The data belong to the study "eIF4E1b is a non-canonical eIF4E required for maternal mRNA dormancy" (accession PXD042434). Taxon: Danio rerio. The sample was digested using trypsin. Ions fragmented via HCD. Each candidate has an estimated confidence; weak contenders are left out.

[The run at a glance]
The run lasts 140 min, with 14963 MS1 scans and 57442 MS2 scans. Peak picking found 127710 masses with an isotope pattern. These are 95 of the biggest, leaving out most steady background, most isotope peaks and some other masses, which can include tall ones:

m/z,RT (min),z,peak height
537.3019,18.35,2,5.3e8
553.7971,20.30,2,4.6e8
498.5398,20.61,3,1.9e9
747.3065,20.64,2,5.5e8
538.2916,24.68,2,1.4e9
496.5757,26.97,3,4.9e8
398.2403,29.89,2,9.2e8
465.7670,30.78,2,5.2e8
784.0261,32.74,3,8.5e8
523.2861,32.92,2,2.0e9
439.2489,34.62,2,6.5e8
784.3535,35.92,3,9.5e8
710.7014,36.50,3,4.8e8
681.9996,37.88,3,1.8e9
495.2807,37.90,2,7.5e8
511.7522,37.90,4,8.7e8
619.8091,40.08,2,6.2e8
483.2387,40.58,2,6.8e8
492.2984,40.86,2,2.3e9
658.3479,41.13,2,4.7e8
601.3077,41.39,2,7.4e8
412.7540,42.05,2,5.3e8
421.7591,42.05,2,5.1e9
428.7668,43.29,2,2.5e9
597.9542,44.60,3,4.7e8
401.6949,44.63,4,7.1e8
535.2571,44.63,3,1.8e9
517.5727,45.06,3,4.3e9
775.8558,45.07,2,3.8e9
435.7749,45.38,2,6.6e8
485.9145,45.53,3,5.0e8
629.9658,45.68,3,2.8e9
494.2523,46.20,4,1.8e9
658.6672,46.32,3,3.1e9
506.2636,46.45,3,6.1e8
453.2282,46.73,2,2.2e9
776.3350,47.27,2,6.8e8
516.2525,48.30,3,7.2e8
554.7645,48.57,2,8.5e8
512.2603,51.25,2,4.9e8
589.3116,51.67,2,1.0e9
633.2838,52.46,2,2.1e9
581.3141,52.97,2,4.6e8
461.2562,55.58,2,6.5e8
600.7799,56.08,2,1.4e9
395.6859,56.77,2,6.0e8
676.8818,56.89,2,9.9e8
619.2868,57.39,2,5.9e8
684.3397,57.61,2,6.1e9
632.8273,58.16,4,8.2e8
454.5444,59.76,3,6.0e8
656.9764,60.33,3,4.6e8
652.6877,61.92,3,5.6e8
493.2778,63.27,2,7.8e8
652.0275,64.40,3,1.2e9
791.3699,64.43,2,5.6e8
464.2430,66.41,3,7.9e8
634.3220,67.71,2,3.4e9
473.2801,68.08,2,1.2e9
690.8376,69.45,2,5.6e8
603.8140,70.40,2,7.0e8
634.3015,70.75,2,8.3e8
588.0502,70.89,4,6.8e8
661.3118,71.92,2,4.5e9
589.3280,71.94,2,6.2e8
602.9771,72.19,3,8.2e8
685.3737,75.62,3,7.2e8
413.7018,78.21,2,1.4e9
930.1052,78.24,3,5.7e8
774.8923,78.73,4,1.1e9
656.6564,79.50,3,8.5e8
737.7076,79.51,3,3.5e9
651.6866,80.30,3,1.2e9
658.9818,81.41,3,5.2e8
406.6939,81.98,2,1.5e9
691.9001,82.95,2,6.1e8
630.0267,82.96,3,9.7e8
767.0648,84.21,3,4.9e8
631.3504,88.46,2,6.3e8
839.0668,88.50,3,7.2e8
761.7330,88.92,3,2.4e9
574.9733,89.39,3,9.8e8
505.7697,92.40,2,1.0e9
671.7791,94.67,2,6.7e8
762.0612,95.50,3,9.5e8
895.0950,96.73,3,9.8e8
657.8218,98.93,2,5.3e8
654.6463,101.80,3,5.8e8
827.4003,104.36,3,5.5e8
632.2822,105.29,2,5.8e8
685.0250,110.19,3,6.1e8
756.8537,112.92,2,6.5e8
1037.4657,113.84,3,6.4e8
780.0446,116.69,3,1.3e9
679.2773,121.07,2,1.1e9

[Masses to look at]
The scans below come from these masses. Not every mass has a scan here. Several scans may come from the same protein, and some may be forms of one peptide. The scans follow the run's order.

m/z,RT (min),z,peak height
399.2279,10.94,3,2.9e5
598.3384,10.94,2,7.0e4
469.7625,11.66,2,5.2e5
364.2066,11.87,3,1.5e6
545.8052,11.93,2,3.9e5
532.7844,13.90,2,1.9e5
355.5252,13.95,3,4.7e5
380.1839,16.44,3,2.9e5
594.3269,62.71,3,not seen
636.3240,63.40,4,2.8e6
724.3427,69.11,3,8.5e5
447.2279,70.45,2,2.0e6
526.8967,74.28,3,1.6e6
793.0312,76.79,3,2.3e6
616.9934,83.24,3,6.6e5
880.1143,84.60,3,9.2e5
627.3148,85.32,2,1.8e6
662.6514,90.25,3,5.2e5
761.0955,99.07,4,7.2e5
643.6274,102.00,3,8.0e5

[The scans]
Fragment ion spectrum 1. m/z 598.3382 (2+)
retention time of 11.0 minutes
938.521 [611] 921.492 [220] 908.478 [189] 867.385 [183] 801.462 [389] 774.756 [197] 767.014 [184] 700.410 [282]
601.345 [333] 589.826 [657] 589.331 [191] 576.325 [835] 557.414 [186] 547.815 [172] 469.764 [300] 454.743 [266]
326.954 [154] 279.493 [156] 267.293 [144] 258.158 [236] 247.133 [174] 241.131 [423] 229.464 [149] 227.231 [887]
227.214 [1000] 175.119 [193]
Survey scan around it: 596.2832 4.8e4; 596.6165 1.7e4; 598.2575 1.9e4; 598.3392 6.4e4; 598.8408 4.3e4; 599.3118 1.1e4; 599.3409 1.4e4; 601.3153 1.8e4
Plausible peptides:
1. TRHTVGQQIR (0.99)
What each peak is: [(175.12, "y1"), (241.13, "b2-NH3"), (258.16, "b2"), (454.74, "b8^2"), (469.76, "y8^2"), (547.82, "y9^2"), (589.33, "prec-H2O^2"), (589.83, "prec-NH3^2"), (601.35, "y5"), (700.41, "y6"), (801.46, "y7"), (908.48, "b8"), (921.49, "y8-NH3"), (938.52, "y8")]

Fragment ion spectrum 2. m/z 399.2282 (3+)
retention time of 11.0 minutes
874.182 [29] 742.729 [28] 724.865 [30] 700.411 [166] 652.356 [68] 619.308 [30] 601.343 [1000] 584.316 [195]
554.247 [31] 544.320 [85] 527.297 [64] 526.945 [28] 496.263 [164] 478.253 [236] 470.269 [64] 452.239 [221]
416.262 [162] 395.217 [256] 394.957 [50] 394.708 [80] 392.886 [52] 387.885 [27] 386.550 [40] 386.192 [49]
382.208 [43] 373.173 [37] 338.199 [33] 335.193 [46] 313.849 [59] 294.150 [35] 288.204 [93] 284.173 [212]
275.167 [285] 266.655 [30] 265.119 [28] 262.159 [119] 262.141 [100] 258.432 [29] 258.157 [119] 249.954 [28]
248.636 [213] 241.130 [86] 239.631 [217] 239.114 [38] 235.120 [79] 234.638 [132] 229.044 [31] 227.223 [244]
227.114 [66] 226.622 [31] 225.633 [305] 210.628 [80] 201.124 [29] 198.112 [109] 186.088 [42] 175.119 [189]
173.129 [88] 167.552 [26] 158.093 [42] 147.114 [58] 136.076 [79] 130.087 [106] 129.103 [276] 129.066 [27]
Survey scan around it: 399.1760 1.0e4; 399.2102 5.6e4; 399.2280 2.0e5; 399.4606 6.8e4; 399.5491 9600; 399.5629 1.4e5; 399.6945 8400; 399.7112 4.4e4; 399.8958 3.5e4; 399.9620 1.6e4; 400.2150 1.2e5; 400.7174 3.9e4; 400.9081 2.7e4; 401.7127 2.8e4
The same neutral mass as scan 1, at another charge and at about the same time. Shared peaks include that scan's b2, y1, y5 and y6.
Plausible peptides:
1. TRHTVGQQIR (0.99)
What each peak is: [(158.09, "y1-NH3"), (173.13, "internal-TV-CO"), (175.12, "y1"), (186.09, "internal-GQ"), (198.11, "b3^2"), (201.12, "internal-TV"), (239.11, "internal-HT"), (239.63, "b4-H2O^2"), (241.13, "b2-NH3"), (248.64, "b4^2"), (258.16, "b2"), (288.20, "y2"), (395.22, "b3"), (416.26, "y3"), (478.25, "b4-H2O"), (496.26, "b4"), (527.30, "y4-NH3"), (544.32, "y4"), (584.32, "y5-NH3"), (601.34, "y5"), (652.36, "b6"), (700.41, "y6")]

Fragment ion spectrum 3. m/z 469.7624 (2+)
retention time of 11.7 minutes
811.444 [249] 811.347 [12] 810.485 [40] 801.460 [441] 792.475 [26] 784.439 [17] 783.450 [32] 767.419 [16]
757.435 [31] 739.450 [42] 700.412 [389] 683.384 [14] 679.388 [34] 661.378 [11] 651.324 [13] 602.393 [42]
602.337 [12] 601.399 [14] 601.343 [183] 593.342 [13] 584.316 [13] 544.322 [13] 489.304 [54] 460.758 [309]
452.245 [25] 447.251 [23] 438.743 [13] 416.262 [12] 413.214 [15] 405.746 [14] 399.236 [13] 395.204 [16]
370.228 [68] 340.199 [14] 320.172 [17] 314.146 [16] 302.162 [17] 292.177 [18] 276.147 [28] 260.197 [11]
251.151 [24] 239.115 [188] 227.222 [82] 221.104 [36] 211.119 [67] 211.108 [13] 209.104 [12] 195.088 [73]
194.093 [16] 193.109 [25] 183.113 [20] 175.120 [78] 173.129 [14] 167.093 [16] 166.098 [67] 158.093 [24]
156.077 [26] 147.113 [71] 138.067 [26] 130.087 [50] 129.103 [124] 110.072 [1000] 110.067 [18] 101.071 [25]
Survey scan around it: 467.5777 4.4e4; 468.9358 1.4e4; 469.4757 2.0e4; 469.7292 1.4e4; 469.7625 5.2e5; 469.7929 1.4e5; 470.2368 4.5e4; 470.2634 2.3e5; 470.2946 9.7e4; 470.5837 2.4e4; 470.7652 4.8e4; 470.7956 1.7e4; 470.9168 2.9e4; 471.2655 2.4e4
Relative to scan 1, this peptide measures about 257.15 Da lighter. Recurring here: scan 1's y1, y5, y6 and y7. Moved by the same mass: scan 1's b8 to 651.32 (b6 here).
Plausible peptides:
1. HTVGQQIR (0.99)
What each peak is: [(101.07, "immonium Q"), (110.07, "immonium H"), (158.09, "y1-NH3"), (175.12, "y1"), (211.12, "a2"), (221.10, "b2-H2O"), (239.12, "b2"), (314.15, "internal-GQQ"), (320.17, "b3-H2O"), (395.20, "b4"), (399.24, "y3-NH3"), (413.21, "internal-VGQQ"), (416.26, "y3"), (460.76, "prec-H2O^2"), (544.32, "y4"), (584.32, "y5-NH3"), (601.34, "y5"), (651.32, "b6"), (683.38, "y6-NH3"), (700.41, "y6"), (783.45, "y7-H2O"), (784.44, "y7-NH3"), (801.46, "y7")]

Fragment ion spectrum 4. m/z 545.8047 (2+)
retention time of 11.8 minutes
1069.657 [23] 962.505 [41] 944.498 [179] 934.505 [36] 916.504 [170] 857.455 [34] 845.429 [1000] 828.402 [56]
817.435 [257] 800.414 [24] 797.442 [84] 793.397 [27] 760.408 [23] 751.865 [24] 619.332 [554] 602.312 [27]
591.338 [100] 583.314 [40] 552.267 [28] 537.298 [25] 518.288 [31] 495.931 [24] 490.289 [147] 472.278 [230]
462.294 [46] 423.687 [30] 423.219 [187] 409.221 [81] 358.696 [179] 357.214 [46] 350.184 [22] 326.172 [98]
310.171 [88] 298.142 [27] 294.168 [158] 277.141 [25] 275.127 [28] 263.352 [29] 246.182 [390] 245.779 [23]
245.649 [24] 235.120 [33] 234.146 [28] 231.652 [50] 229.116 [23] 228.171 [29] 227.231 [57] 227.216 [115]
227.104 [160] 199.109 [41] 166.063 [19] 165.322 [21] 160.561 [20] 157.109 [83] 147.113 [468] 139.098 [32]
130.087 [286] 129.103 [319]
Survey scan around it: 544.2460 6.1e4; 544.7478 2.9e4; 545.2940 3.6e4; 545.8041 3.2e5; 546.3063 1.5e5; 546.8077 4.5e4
Plausible peptides:
1. RHPVEPEVK (0.99)
What each peak is: [(129.10, "y1-H2O"), (130.09, "y1-NH3"), (147.11, "y1"), (199.11, "internal-EP-CO"), (227.10, "internal-EP"), (228.17, "y2-H2O"), (235.12, "internal-HP"), (245.65, "b4^2"), (246.18, "y2"), (277.14, "b2-NH3"), (294.17, "b2"), (310.17, "b5^2"), (326.17, "internal-PVE"), (350.18, "b6-NH3^2"), (357.21, "y3-H2O"), (358.70, "b6^2"), (423.22, "b7^2"), (462.29, "a4"), (472.28, "y4"), (490.29, "b4"), (552.27, "internal-PVEPE"), (583.31, "y5-H2O"), (591.34, "a5"), (602.31, "b5-NH3"), (619.33, "b5"), (797.44, "y7"), (817.44, "a7"), (828.40, "b7-NH3"), (845.43, "b7"), (916.50, "a8"), (934.51, "y8"), (944.50, "b8")]

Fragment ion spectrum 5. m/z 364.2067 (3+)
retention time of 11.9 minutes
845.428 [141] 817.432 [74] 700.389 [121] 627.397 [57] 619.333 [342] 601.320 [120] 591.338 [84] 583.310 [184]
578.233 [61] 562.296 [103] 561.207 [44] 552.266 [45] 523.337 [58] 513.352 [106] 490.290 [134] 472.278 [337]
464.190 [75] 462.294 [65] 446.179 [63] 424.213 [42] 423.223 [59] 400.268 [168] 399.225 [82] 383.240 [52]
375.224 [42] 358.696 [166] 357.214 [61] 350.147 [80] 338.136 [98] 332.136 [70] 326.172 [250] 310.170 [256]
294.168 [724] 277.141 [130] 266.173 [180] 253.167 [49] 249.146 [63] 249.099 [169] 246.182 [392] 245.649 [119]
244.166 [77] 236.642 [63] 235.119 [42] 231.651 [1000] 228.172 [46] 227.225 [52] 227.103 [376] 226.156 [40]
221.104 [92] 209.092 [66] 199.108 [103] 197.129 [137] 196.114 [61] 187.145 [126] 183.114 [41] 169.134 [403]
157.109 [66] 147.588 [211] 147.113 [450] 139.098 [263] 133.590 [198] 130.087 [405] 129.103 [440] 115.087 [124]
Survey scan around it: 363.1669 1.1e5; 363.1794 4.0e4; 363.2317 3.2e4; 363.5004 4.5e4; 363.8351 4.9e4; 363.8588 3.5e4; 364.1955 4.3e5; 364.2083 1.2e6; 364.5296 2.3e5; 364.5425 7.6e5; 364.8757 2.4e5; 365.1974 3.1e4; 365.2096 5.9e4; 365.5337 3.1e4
The same neutral mass as scan 4, in a different charge state and at about the same time. Recurring here: that scan's b5, b5^2, b6^2, b7, b7^2, y1, y2 and y4.
Plausible peptides:
1. RHPVEPEVK (0.99)
What each peak is: [(129.10, "y1-H2O"), (130.09, "y1-NH3"), (147.11, "y1"), (147.59, "b2^2"), (169.13, "internal-PV-CO"), (196.11, "b3^2"), (197.13, "internal-PV"), (199.11, "internal-EP-CO"), (209.09, "internal-EP-H2O"), (227.10, "internal-EP"), (228.17, "y2-H2O"), (235.12, "internal-HP"), (236.64, "y4^2"), (245.65, "b4^2"), (246.18, "y2"), (266.17, "a2"), (277.14, "b2-NH3"), (294.17, "b2"), (310.17, "b5^2"), (326.17, "internal-PVE"), (357.21, "y3-H2O"), (358.70, "b6^2"), (375.22, "y3"), (399.23, "y7^2"), (423.22, "b7^2"), (462.29, "a4"), (472.28, "y4"), (490.29, "b4"), (552.27, "internal-PVEPE"), (583.31, "y5-H2O"), (591.34, "a5"), (601.32, "y5"), (619.33, "b5"), (700.39, "y6"), (817.43, "a7"), (845.43, "b7")]

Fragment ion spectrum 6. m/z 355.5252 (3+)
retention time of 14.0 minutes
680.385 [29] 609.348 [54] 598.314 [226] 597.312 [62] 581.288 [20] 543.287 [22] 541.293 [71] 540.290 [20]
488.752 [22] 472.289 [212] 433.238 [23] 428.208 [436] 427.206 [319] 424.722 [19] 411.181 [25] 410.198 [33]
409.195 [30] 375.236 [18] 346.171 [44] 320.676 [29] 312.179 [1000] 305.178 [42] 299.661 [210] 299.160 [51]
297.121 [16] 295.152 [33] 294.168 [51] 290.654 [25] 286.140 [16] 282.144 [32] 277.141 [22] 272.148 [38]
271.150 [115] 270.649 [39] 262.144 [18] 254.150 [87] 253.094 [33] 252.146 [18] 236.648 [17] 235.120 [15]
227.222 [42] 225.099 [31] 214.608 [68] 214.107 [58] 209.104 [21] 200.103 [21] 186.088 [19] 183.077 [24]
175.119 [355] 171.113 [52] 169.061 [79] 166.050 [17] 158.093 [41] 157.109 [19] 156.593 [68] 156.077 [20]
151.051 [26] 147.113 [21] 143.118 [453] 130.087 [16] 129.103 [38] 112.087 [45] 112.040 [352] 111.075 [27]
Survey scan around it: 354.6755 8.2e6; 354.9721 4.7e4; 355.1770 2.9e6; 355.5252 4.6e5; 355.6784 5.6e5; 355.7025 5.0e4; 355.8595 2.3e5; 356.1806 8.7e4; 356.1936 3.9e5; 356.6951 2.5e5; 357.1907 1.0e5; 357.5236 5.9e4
Plausible peptides:
1. AQNAAHPSLR (0.99)
What each peak is: [(112.09, "immonium R-NH3"), (157.11, "y1-H2O"), (158.09, "y1-NH3"), (175.12, "y1"), (183.08, "b2-NH3"), (200.10, "b2"), (236.65, "y4^2"), (297.12, "b3-NH3"), (305.18, "y5^2"), (375.24, "y3"), (424.72, "y8-NH3^2"), (433.24, "y8^2"), (472.29, "y4"), (488.75, "y9-NH3^2"), (609.35, "y5"), (680.39, "y6")]

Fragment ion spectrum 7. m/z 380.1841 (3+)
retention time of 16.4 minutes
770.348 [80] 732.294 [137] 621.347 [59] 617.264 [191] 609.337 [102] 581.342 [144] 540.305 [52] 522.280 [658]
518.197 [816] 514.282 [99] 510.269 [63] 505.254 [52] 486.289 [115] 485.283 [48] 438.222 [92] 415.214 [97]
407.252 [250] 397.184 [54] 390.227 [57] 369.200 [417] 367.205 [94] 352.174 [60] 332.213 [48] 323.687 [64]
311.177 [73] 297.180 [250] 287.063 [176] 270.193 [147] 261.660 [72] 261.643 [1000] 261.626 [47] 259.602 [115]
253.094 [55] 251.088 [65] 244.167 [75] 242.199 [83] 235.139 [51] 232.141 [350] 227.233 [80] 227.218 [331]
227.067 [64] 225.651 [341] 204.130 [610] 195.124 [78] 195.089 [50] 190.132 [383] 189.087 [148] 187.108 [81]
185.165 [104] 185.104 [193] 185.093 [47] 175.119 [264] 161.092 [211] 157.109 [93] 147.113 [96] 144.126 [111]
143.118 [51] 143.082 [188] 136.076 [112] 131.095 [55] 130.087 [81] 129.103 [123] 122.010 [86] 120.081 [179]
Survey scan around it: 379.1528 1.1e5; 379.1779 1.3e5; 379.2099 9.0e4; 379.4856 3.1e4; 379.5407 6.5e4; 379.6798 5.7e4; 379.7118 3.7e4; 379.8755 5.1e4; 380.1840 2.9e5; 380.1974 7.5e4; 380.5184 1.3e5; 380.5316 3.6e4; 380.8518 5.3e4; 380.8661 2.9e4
Plausible peptides:
1. RLHDVC[+45.9877]HGR (0.90)
What each peak is: [(157.11, "y1-H2O"), (175.12, "y1"), (185.10, "y3^2"), (195.09, "internal-HG"), (195.12, "b3-H2O^2"), (204.13, "b3^2"), (232.14, "y2"), (242.20, "a2"), (251.09, "y4-NH3^2"), (253.09, "internal-HD"), (259.60, "y4^2"), (261.64, "b4^2"), (270.19, "b2"), (287.06, "internal-C[+45.9877]H"), (311.18, "b5^2"), (352.17, "y3-NH3"), (369.20, "y3"), (390.23, "b3-NH3"), (407.25, "b3"), (505.25, "b4-NH3"), (518.20, "y4"), (522.28, "b4"), (617.26, "y5"), (621.35, "b5"), (732.29, "y6"), (770.35, "b6")]

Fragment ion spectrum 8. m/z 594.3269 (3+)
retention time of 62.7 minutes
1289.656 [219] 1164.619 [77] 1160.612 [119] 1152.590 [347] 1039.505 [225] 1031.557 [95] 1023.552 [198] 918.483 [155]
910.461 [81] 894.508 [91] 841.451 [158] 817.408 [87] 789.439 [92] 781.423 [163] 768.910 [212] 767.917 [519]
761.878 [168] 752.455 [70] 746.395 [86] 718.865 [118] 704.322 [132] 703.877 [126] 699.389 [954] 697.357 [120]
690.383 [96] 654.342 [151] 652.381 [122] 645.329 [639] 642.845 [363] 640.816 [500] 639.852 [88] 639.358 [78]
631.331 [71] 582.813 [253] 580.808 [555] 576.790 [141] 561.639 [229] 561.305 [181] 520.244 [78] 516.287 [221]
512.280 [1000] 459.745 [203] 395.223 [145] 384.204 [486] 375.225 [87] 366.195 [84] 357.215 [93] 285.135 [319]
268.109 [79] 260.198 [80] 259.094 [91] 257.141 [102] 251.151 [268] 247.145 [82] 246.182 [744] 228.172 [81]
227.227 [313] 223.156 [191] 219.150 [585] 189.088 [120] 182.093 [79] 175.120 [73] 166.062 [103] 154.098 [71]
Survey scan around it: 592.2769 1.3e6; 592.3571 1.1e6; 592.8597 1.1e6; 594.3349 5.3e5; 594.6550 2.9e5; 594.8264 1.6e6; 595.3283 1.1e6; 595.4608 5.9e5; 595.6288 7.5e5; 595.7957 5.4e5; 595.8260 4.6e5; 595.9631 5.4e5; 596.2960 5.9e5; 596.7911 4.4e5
Plausible peptides:
1. VFHLVRPADELEEVK (0.99)
What each peak is: [(219.15, "a2"), (228.17, "y2-H2O"), (246.18, "y2"), (247.15, "b2"), (357.22, "y3-H2O"), (366.20, "b3-H2O"), (375.23, "y3"), (384.20, "b3"), (512.28, "y13^3"), (561.31, "y14^3"), (561.64, "y14^3 isotope"), (582.81, "b10^2"), (639.36, "b11^2"), (642.85, "y11^2"), (690.38, "y12-H2O^2"), (699.39, "y12^2"), (703.88, "b12^2"), (746.40, "y6"), (752.46, "b6"), (767.92, "y13^2"), (841.45, "y14^2"), (1164.62, "b10")]

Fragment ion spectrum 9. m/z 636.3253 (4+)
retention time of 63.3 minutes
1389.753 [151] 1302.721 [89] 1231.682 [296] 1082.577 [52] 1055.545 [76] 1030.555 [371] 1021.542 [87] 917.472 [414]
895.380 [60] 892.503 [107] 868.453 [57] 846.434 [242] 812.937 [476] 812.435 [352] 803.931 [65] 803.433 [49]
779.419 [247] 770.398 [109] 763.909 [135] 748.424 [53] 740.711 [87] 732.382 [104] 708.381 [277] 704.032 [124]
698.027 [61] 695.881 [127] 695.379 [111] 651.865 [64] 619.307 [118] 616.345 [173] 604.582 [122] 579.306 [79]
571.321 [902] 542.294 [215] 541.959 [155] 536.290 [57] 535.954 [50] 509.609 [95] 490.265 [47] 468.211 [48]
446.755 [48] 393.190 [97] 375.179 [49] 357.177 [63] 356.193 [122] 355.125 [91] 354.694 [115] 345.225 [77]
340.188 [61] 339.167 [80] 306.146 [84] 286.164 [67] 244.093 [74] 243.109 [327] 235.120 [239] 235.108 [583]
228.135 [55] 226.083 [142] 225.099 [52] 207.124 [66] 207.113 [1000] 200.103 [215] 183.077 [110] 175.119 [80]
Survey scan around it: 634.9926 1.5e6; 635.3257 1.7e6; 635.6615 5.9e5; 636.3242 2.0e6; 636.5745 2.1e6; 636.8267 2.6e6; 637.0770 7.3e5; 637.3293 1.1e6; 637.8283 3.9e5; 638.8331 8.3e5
Plausible peptides:
1. YAAQENLEPHSAPLEIAHPEIGR (0.99)
What each peak is: [(175.12, "y1"), (200.10, "internal-AQ"), (207.11, "a2"), (207.12, "internal-PH-CO"), (225.10, "internal-HS"), (226.08, "internal-EN-H2O"), (228.14, "internal-NL"), (235.11, "b2"), (235.12, "internal-PH"), (244.09, "internal-EN"), (286.16, "y5^2"), (306.15, "b3"), (339.17, "internal-ENL-H2O"), (340.19, "internal-LEP"), (345.23, "y3"), (354.69, "y6^2"), (357.18, "internal-ENL"), (393.19, "internal-PHSA"), (446.76, "y8^2"), (509.61, "y14^3"), (541.96, "y15^3"), (542.29, "y15^3 isotope"), (571.32, "y5"), (616.35, "y11^2"), (651.87, "y12^2"), (695.38, "y13^2"), (695.88, "y13^2 isotope"), (708.38, "y6"), (763.91, "y14^2"), (779.42, "y7"), (803.43, "y15-H2O^2"), (803.93, "y15-H2O^2 isotope"), (812.44, "y15^2"), (812.94, "y15^2 isotope"), (892.50, "y8"), (1021.54, "y9"), (1231.68, "y11"), (1302.72, "y12"), (1389.75, "y13")]

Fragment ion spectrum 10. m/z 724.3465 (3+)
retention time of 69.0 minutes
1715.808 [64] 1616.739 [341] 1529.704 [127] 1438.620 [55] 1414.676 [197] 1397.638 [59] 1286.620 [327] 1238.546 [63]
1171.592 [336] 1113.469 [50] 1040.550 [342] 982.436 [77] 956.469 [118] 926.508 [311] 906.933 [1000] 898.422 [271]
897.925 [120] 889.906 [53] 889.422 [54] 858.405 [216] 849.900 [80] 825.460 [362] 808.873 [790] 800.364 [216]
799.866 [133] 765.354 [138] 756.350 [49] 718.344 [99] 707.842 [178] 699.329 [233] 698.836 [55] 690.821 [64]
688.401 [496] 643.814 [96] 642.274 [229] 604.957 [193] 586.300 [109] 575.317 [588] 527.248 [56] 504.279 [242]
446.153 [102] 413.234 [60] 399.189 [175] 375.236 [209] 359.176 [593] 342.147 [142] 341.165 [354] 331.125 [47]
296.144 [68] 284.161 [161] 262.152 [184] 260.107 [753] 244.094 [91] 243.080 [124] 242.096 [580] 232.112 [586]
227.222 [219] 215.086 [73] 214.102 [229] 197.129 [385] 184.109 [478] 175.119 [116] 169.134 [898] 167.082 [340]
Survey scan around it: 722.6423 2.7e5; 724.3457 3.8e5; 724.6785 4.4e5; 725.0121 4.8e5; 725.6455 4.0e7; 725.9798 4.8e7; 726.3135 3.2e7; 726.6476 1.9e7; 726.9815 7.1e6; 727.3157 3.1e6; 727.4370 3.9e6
Plausible peptides:
1. QMVPVSDQDMNTHLAEISR (0.99)
What each peak is: [(169.13, "internal-VP-CO"), (175.12, "y1"), (197.13, "internal-VP"), (232.11, "a2"), (242.10, "b2-H2O"), (243.08, "b2-NH3"), (244.09, "internal-DQ"), (260.11, "b2"), (262.15, "y2"), (284.16, "internal-PVS"), (331.13, "internal-SDQ"), (341.17, "b3-H2O"), (342.15, "b3-NH3"), (359.18, "b3"), (375.24, "y3"), (399.19, "internal-PVSD"), (413.23, "y7^2"), (446.15, "internal-SDQD"), (504.28, "y4"), (527.25, "internal-PVSDQ"), (575.32, "y5"), (586.30, "y10^2"), (604.96, "y16^3"), (642.27, "internal-PVSDQD"), (643.81, "y11^2"), (688.40, "y6"), (698.84, "y12-H2O^2"), (699.33, "y12-NH3^2"), (707.84, "y12^2"), (718.34, "prec-H2O^3"), (756.35, "y13-H2O^2"), (765.35, "y13^2"), (799.87, "y14-H2O^2"), (800.36, "y14-NH3^2"), (808.87, "y14^2"), (825.46, "y7"), (849.90, "y15-NH3^2"), (858.41, "y15^2"), (889.91, "b16-H2O^2"), (897.93, "y16-H2O^2"), (898.42, "y16-NH3^2"), (906.93, "y16^2"), (926.51, "y8"), (956.47, "y17^2"), (982.44, "b9-H2O"), (1040.55, "y9"), (1113.47, "b10-H2O"), (1171.59, "y10"), (1286.62, "y11"), (1414.68, "y12"), (1529.70, "y13"), (1616.74, "y14"), (1715.81, "y15")]

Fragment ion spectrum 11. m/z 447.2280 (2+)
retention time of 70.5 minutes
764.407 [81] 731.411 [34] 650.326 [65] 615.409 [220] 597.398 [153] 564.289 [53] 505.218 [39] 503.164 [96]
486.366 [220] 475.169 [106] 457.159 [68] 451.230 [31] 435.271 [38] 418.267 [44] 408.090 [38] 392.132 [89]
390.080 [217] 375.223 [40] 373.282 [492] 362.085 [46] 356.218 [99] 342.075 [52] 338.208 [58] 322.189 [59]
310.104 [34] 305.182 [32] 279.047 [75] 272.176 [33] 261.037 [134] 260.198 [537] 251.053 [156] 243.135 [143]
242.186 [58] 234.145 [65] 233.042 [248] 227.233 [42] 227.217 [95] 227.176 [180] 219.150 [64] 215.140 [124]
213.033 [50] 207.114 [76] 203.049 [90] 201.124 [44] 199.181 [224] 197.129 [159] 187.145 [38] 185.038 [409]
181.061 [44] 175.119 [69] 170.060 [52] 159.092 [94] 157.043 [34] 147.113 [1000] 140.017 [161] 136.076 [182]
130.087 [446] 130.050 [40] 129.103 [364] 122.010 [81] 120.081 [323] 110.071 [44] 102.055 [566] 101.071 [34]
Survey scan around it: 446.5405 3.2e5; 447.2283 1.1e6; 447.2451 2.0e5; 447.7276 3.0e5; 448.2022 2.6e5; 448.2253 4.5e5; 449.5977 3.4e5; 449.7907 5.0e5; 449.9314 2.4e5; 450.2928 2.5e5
Plausible peptides:
1. EC[+45.9877]EILIK (0.90)
What each peak is: [(102.06, "a1"), (129.10, "y1-H2O"), (130.09, "y1-NH3"), (147.11, "y1"), (199.18, "internal-IL-CO"), (215.14, "internal-EI-CO"), (227.18, "internal-IL"), (242.19, "y2-H2O"), (243.14, "internal-EI"), (251.05, "a2"), (260.20, "y2"), (261.04, "b2-H2O"), (279.05, "b2"), (338.21, "internal-EIL-H2O"), (356.22, "internal-EIL"), (373.28, "y3"), (390.08, "b3-H2O"), (392.13, "internal-C[+45.9877]EI"), (408.09, "b3"), (486.37, "y4"), (503.16, "b4-H2O"), (505.22, "internal-C[+45.9877]EIL"), (597.40, "y5-H2O"), (615.41, "y5"), (764.41, "y6")]

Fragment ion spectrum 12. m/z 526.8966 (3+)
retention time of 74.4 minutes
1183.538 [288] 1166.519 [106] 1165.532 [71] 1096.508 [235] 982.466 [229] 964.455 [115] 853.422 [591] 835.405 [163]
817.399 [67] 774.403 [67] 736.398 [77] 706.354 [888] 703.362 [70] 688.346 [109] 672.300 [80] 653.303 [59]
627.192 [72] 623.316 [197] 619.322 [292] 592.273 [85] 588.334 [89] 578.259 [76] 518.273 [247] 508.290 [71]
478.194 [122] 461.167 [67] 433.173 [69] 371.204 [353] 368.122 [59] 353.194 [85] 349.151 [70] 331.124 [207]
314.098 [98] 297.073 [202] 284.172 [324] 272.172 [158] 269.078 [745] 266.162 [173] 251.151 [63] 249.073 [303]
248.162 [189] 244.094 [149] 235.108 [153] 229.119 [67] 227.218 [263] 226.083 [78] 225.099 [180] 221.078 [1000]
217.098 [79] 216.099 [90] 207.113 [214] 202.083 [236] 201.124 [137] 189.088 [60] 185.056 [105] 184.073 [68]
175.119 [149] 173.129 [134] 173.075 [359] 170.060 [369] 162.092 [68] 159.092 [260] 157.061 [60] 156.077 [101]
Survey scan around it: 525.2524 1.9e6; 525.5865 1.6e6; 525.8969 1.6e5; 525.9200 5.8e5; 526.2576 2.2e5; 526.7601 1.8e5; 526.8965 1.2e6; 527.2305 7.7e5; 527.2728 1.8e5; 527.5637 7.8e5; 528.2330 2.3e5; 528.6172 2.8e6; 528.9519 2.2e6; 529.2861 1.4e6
Plausible peptides:
1. VC[+45.9877]FSNEFSTFSHK (0.90)
What each peak is: [(184.07, "internal-SN-H2O"), (189.09, "internal-ST"), (202.08, "internal-SN"), (207.11, "internal-FS-CO"), (216.10, "internal-NE-CO"), (217.10, "internal-FS-H2O"), (221.08, "a2"), (225.10, "internal-SH"), (226.08, "internal-NE-H2O"), (235.11, "internal-FS"), (244.09, "internal-NE"), (249.07, "b2"), (266.16, "y2-H2O"), (269.08, "internal-C[+45.9877]F-CO"), (284.17, "y2"), (297.07, "internal-C[+45.9877]F"), (331.12, "internal-SNE"), (349.15, "internal-FSN"), (353.19, "y3-H2O"), (371.20, "y3"), (478.19, "internal-FSNE"), (518.27, "y4"), (592.27, "y10^2"), (619.32, "y5"), (688.35, "y6-H2O"), (706.35, "y6"), (835.41, "y7-H2O"), (853.42, "y7"), (964.46, "y8-H2O"), (982.47, "y8"), (1096.51, "y9"), (1165.53, "y10-H2O"), (1166.52, "y10-NH3"), (1183.54, "y10")]

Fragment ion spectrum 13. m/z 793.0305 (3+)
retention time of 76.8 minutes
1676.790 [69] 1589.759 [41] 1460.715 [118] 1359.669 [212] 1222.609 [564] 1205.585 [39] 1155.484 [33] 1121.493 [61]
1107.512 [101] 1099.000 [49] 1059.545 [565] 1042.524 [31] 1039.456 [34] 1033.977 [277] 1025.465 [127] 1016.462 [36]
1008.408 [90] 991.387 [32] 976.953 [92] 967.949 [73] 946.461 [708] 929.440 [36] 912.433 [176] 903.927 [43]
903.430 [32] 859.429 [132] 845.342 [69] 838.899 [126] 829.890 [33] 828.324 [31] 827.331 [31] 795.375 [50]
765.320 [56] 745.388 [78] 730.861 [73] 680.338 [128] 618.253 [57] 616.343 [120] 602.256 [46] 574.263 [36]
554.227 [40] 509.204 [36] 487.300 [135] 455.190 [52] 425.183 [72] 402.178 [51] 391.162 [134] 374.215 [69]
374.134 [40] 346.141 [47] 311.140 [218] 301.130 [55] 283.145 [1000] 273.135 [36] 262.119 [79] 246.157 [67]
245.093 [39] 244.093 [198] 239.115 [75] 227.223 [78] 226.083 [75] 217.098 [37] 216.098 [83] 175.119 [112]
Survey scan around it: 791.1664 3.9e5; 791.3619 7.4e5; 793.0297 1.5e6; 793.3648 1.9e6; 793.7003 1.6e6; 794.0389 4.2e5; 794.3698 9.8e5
Plausible peptides:
1. YFNEFSETHYISNEELQAR (0.99)
What each peak is: [(175.12, "y1"), (216.10, "internal-NE-CO"), (226.08, "internal-NE-H2O"), (239.12, "internal-TH"), (244.09, "internal-NE"), (246.16, "y2"), (262.12, "internal-FN"), (273.14, "internal-HY-CO"), (283.15, "a2"), (301.13, "internal-HY"), (311.14, "b2"), (374.22, "y3"), (391.16, "internal-FNE"), (402.18, "internal-THY"), (425.18, "b3"), (455.19, "internal-SETH"), (487.30, "y4"), (554.23, "b4"), (616.34, "y5"), (680.34, "y11^2"), (730.86, "y12^2"), (745.39, "y6"), (829.89, "y14-H2O^2"), (838.90, "y14^2"), (859.43, "y7"), (903.43, "y15-H2O^2"), (903.93, "y15-NH3^2"), (912.43, "y15^2"), (929.44, "y8-NH3"), (946.46, "y8"), (967.95, "y16-H2O^2"), (976.95, "y16^2"), (1025.47, "y17-NH3^2"), (1033.98, "y17^2"), (1042.52, "y9-NH3"), (1059.55, "y9"), (1099.00, "y18-NH3^2"), (1107.51, "y18^2"), (1155.48, "b9"), (1205.59, "y10-NH3"), (1222.61, "y10"), (1359.67, "y11"), (1460.72, "y12"), (1589.76, "y13"), (1676.79, "y14")]

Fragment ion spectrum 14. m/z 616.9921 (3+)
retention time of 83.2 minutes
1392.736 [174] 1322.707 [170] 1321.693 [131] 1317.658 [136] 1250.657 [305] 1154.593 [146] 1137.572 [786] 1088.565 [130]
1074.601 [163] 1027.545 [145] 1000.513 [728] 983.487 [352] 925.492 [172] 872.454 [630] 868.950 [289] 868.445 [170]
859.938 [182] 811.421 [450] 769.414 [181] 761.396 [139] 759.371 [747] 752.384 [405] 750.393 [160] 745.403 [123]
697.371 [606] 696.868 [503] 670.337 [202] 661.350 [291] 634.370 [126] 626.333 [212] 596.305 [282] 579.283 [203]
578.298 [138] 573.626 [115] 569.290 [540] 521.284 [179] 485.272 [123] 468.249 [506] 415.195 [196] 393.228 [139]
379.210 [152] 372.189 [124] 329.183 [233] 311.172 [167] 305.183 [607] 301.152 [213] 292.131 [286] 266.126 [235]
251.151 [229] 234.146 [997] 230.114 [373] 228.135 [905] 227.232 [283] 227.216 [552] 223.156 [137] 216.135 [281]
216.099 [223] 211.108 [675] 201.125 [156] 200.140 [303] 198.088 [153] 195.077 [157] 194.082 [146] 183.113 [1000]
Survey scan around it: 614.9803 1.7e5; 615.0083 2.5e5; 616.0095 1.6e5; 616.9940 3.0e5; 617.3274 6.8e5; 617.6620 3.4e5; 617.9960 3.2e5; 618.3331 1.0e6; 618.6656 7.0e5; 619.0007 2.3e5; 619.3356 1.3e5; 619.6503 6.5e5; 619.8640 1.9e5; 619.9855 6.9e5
Plausible peptides:
1. LNTQAALHQLYQYASK (0.99)
What each peak is: [(198.09, "internal-NT-H2O"), (200.14, "a2"), (211.11, "b2-NH3"), (216.10, "internal-NT"), (216.14, "y2-H2O"), (223.16, "internal-LH-CO"), (228.14, "b2"), (230.11, "internal-TQ"), (234.15, "y2"), (251.15, "internal-LH"), (266.13, "internal-HQ"), (292.13, "internal-YQ"), (301.15, "internal-TQA"), (305.18, "y3"), (311.17, "b3-H2O"), (329.18, "b3"), (372.19, "internal-TQAA"), (379.21, "internal-LHQ"), (393.23, "internal-AALH"), (415.20, "internal-NTQA"), (468.25, "y4"), (569.29, "y9^2"), (578.30, "y5-H2O"), (579.28, "y5-NH3"), (596.31, "y5"), (661.35, "y11^2"), (696.87, "y12^2"), (697.37, "y12^2 isotope"), (752.38, "y13-NH3^2"), (759.37, "y6"), (811.42, "y14^2"), (859.94, "y15-NH3^2"), (868.45, "y15^2"), (868.95, "y15^2 isotope"), (872.45, "y7"), (983.49, "y8-NH3"), (1000.51, "y8"), (1137.57, "y9"), (1250.66, "y10"), (1321.69, "y11"), (1322.71, "y11 isotope"), (1392.74, "y12")]

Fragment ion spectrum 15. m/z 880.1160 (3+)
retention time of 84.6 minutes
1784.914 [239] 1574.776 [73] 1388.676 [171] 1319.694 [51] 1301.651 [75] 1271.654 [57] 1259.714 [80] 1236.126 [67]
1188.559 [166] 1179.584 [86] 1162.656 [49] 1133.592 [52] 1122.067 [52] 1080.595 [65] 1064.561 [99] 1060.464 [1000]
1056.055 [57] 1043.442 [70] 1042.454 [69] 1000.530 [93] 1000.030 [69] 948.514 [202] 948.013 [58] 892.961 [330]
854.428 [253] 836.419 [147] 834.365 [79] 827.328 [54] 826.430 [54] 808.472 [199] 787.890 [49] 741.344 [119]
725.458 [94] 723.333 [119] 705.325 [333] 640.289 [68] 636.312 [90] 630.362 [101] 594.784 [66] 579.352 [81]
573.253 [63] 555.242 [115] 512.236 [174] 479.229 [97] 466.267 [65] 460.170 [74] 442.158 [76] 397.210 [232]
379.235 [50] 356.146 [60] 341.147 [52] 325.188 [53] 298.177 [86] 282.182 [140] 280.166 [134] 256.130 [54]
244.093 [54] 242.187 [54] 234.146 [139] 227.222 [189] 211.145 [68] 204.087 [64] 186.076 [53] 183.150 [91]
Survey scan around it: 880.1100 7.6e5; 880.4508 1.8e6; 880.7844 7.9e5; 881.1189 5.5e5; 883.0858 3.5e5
Plausible peptides: no peptide assigned

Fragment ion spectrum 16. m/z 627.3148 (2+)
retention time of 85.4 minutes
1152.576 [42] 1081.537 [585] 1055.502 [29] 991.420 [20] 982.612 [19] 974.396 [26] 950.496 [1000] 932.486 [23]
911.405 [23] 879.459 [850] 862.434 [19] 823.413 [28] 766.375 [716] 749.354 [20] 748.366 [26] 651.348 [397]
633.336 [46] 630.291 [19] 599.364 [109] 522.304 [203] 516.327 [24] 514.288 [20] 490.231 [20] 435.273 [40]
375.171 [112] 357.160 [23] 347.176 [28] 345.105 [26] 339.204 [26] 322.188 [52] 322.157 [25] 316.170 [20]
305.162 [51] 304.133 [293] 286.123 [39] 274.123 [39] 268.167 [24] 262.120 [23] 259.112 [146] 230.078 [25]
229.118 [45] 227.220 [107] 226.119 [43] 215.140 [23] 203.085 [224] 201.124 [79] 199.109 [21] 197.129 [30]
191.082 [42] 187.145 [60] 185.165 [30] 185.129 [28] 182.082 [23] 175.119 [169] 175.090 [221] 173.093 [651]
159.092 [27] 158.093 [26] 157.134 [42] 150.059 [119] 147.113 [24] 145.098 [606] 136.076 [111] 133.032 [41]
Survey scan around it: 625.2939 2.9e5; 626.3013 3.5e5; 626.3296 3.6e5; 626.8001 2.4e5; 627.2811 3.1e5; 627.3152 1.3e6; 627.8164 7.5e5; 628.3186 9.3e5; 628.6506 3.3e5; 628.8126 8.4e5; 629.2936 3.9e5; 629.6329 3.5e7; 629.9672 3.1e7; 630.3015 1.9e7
Plausible peptides:
1. TAMALDESLFR (0.99)
What each peak is: [(145.10, "a2"), (157.13, "internal-AL-CO"), (158.09, "y1-NH3"), (173.09, "b2"), (175.09, "internal-AM-CO"), (175.12, "y1"), (185.13, "internal-AL"), (201.12, "internal-SL"), (203.09, "internal-AM"), (229.12, "internal-LD"), (274.12, "internal-AMA"), (286.12, "b3-H2O"), (304.13, "b3"), (305.16, "y2-NH3"), (316.17, "internal-MAL"), (322.19, "y2"), (347.18, "a4"), (357.16, "b4-H2O"), (375.17, "b4"), (435.27, "y3"), (522.30, "y4"), (633.34, "y5-H2O"), (651.35, "y5"), (748.37, "y6-H2O"), (749.35, "y6-NH3"), (766.38, "y6"), (862.43, "y7-NH3"), (879.46, "y7"), (932.49, "y8-H2O"), (950.50, "y8"), (1081.54, "y9"), (1152.58, "y10")]

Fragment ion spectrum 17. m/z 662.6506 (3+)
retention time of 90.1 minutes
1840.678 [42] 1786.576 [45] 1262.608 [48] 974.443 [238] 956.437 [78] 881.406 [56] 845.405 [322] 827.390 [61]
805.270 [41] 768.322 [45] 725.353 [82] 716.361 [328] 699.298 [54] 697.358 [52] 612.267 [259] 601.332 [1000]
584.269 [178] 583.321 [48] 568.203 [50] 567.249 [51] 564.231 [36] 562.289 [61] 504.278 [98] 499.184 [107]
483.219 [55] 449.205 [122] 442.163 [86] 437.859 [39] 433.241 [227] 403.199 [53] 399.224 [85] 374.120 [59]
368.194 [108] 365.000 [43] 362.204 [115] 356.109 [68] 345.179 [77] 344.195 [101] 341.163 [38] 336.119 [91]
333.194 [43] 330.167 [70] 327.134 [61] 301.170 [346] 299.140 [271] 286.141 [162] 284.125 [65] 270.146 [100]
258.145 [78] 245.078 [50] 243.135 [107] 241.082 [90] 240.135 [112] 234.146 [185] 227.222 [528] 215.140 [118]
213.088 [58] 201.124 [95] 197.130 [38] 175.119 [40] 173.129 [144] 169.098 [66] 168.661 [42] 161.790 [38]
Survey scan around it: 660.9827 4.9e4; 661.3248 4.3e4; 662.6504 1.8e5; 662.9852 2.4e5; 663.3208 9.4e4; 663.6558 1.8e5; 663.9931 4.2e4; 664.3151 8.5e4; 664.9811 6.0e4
Plausible peptides:
1. YYDGIISSLEEDPAAQSK (0.99)
What each peak is: [(169.10, "internal-PA"), (173.13, "internal-IS-CO"), (201.12, "internal-IS"), (213.09, "internal-DP"), (215.14, "internal-LE-CO"), (234.15, "y2"), (240.14, "internal-PAA"), (243.14, "internal-LE"), (245.08, "internal-ED"), (284.13, "internal-DPA"), (286.14, "internal-DGI"), (299.14, "a2"), (301.17, "y6^2"), (327.13, "b2"), (330.17, "internal-SLE"), (336.12, "internal-YDG"), (344.20, "y3-H2O"), (345.18, "y3-NH3"), (356.11, "internal-EED-H2O"), (362.20, "y3"), (368.19, "internal-PAAQ"), (374.12, "internal-EED"), (399.22, "internal-DGII"), (433.24, "y4"), (442.16, "b3"), (449.21, "internal-YDGI"), (499.18, "b4"), (504.28, "y5"), (583.32, "y6-H2O"), (584.27, "a5"), (601.33, "y6"), (612.27, "b5"), (697.36, "a6"), (716.36, "y7"), (725.35, "b6"), (827.39, "y8-H2O"), (845.41, "y8"), (881.41, "b8-H2O"), (956.44, "y9-H2O"), (974.44, "y9")]

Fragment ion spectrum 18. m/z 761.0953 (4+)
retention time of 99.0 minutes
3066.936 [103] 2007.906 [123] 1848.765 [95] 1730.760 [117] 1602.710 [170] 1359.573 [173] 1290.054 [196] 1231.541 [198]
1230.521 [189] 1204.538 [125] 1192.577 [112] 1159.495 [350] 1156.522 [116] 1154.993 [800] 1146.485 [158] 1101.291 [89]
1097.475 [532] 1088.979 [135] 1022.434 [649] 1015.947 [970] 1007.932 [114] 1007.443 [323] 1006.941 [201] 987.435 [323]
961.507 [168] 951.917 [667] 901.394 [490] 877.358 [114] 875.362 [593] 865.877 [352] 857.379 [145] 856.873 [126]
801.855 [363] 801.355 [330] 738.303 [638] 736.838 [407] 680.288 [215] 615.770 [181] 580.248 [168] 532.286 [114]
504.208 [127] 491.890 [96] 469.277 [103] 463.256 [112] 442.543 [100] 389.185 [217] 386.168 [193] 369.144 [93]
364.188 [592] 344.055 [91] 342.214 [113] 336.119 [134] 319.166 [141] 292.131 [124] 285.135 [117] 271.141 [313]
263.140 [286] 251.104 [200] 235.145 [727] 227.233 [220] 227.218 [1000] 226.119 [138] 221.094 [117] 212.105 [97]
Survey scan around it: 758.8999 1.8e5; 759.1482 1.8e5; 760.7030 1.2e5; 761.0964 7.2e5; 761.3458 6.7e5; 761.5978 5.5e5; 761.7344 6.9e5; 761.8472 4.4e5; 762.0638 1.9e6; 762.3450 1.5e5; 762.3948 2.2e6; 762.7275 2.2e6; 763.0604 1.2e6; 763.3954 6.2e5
Plausible peptides:
1. SIYVGNVDYGATAEELEAHFHGC[+45.9877]GSVNR (0.90)
What each peak is: [(221.09, "internal-YG"), (235.15, "internal-YV-CO"), (263.14, "internal-YV"), (271.14, "internal-VGN"), (285.14, "internal-HF"), (292.13, "internal-YGA"), (336.12, "internal-DYG"), (364.19, "b3"), (386.17, "internal-GNVD"), (463.26, "b4"), (532.29, "y5"), (580.25, "y10^2"), (615.77, "y11^2"), (680.29, "y12^2"), (736.84, "y13^2"), (738.30, "y7"), (801.36, "y14^2"), (801.86, "y14^2 isotope"), (856.87, "y15-H2O^2"), (857.38, "y15-H2O^2 isotope"), (865.88, "y15^2"), (875.36, "y8"), (901.39, "y16^2"), (951.92, "y17^2"), (987.44, "y18^2"), (1006.94, "y19-H2O^2"), (1007.44, "y19-NH3^2"), (1015.95, "y19^2"), (1022.43, "y9"), (1088.98, "y20-NH3^2"), (1097.48, "y20^2"), (1146.49, "y21-NH3^2"), (1154.99, "y21^2"), (1159.50, "y10"), (1204.54, "y22^2"), (1230.52, "y11"), (1290.05, "y24^2"), (1359.57, "y12"), (1730.76, "y15")]

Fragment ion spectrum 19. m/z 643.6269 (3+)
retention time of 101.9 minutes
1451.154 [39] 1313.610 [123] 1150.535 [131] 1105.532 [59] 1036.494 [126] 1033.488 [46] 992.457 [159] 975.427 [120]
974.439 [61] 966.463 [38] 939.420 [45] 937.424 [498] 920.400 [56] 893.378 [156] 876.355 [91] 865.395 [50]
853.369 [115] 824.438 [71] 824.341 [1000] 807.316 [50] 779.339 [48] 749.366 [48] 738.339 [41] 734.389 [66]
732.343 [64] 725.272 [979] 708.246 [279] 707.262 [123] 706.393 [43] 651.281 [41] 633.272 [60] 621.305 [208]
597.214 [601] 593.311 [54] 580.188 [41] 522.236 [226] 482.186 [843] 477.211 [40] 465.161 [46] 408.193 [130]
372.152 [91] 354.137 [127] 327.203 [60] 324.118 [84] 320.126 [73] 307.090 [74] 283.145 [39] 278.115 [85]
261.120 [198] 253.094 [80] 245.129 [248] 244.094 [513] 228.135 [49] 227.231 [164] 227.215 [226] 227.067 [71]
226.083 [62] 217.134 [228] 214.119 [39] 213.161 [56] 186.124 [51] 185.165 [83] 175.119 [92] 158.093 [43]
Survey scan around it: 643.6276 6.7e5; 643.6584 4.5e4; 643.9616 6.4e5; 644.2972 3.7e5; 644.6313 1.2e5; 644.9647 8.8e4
Plausible peptides:
1. GADQPFYNVLVQDGTC[+45.9877]R (0.90)
What each peak is: [(158.09, "y1-NH3"), (175.12, "y1"), (185.17, "internal-VL-CO"), (186.12, "internal-NV-CO"), (213.16, "internal-VL"), (214.12, "internal-NV"), (217.13, "internal-PF-CO"), (226.08, "b3-H2O"), (228.14, "internal-VQ"), (244.09, "b3"), (245.13, "internal-PF"), (278.12, "internal-YN"), (307.09, "y2-NH3"), (324.12, "y2"), (327.20, "internal-NVL"), (372.15, "b4"), (408.19, "internal-PFY"), (465.16, "y4-NH3"), (482.19, "y4"), (522.24, "internal-PFYN"), (580.19, "y5-NH3"), (597.21, "y5"), (621.31, "internal-PFYNV"), (707.26, "y6-H2O"), (708.25, "y6-NH3"), (725.27, "y6"), (734.39, "internal-PFYNVL"), (779.34, "b7"), (807.32, "y7-NH3"), (824.34, "y7"), (876.36, "b8-NH3"), (893.38, "b8"), (920.40, "y8-NH3"), (937.42, "y8"), (974.44, "b9-H2O"), (975.43, "b9-NH3"), (992.46, "b9"), (1036.49, "y9"), (1105.53, "b10"), (1150.54, "y10"), (1313.61, "y11")]

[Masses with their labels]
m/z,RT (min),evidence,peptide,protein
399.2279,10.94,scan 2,TRHTVGQQIR,fbxo21
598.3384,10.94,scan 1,TRHTVGQQIR,fbxo21
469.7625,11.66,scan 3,HTVGQQIR,fbxo21
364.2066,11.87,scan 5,RHPVEPEVK,fbxo21
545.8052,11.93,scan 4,RHPVEPEVK,fbxo21
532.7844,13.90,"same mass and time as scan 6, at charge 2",AQNAAHPSLR,fbxo21
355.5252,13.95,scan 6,AQNAAHPSLR,fbxo21
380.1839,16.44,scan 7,RLHDVC[+45.9877]HGR,fbxo21
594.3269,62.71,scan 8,VFHLVRPADELEEVK,plxnb2a.1
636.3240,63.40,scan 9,YAAQENLEPHSAPLEIAHPEIGR,fbxo21
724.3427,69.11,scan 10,QMVPVSDQDMNTHLAEISR,plxnb2a.1
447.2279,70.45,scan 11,EC[+45.9877]EILIK,fbxo21
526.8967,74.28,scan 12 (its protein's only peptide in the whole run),VC[+45.9877]FSNEFSTFSHK,tmed3 (rests on one peptide)
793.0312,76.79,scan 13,YFNEFSETHYISNEELQAR,fbxo21
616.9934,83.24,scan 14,LNTQAALHQLYQYASK,plxnb2a.1
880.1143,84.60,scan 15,unlabelled,-
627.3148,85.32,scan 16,TAMALDESLFR,pabpn1
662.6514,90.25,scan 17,YYDGIISSLEEDPAAQSK,plxnb2a.1
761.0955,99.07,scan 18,SIYVGNVDYGATAEELEAHFHGC[+45.9877]GSVNR,pabpn1
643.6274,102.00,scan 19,GADQPFYNVLVQDGTC[+45.9877]R,fbxo21

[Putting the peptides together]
- Scans 1, 2, 3, 4, 5, 6, 7, 9, 11, 13 and 19: 9 peptides of F-box only protein 21 (fbxo21, A0A8N7T7V0). These scans cover residues 56-64, 97-106, 234-243, 361-367, 476-484 and 538-596 of its 637 residues.
- Scans 8, 10, 14 and 17: 4 peptides of Plexin-B2a isoform X1 (plxnb2a.1, A0AC58J7C8). These scans cover residues 1614-1628, 1787-1805 and 1811-1844 of its 1864 residues.
- Scans 16 and 18: 2 peptides of Pabpn1 protein (pabpn1, Q6NUT4). These scans cover residues 99-126 and 154-164 of its 284 residues.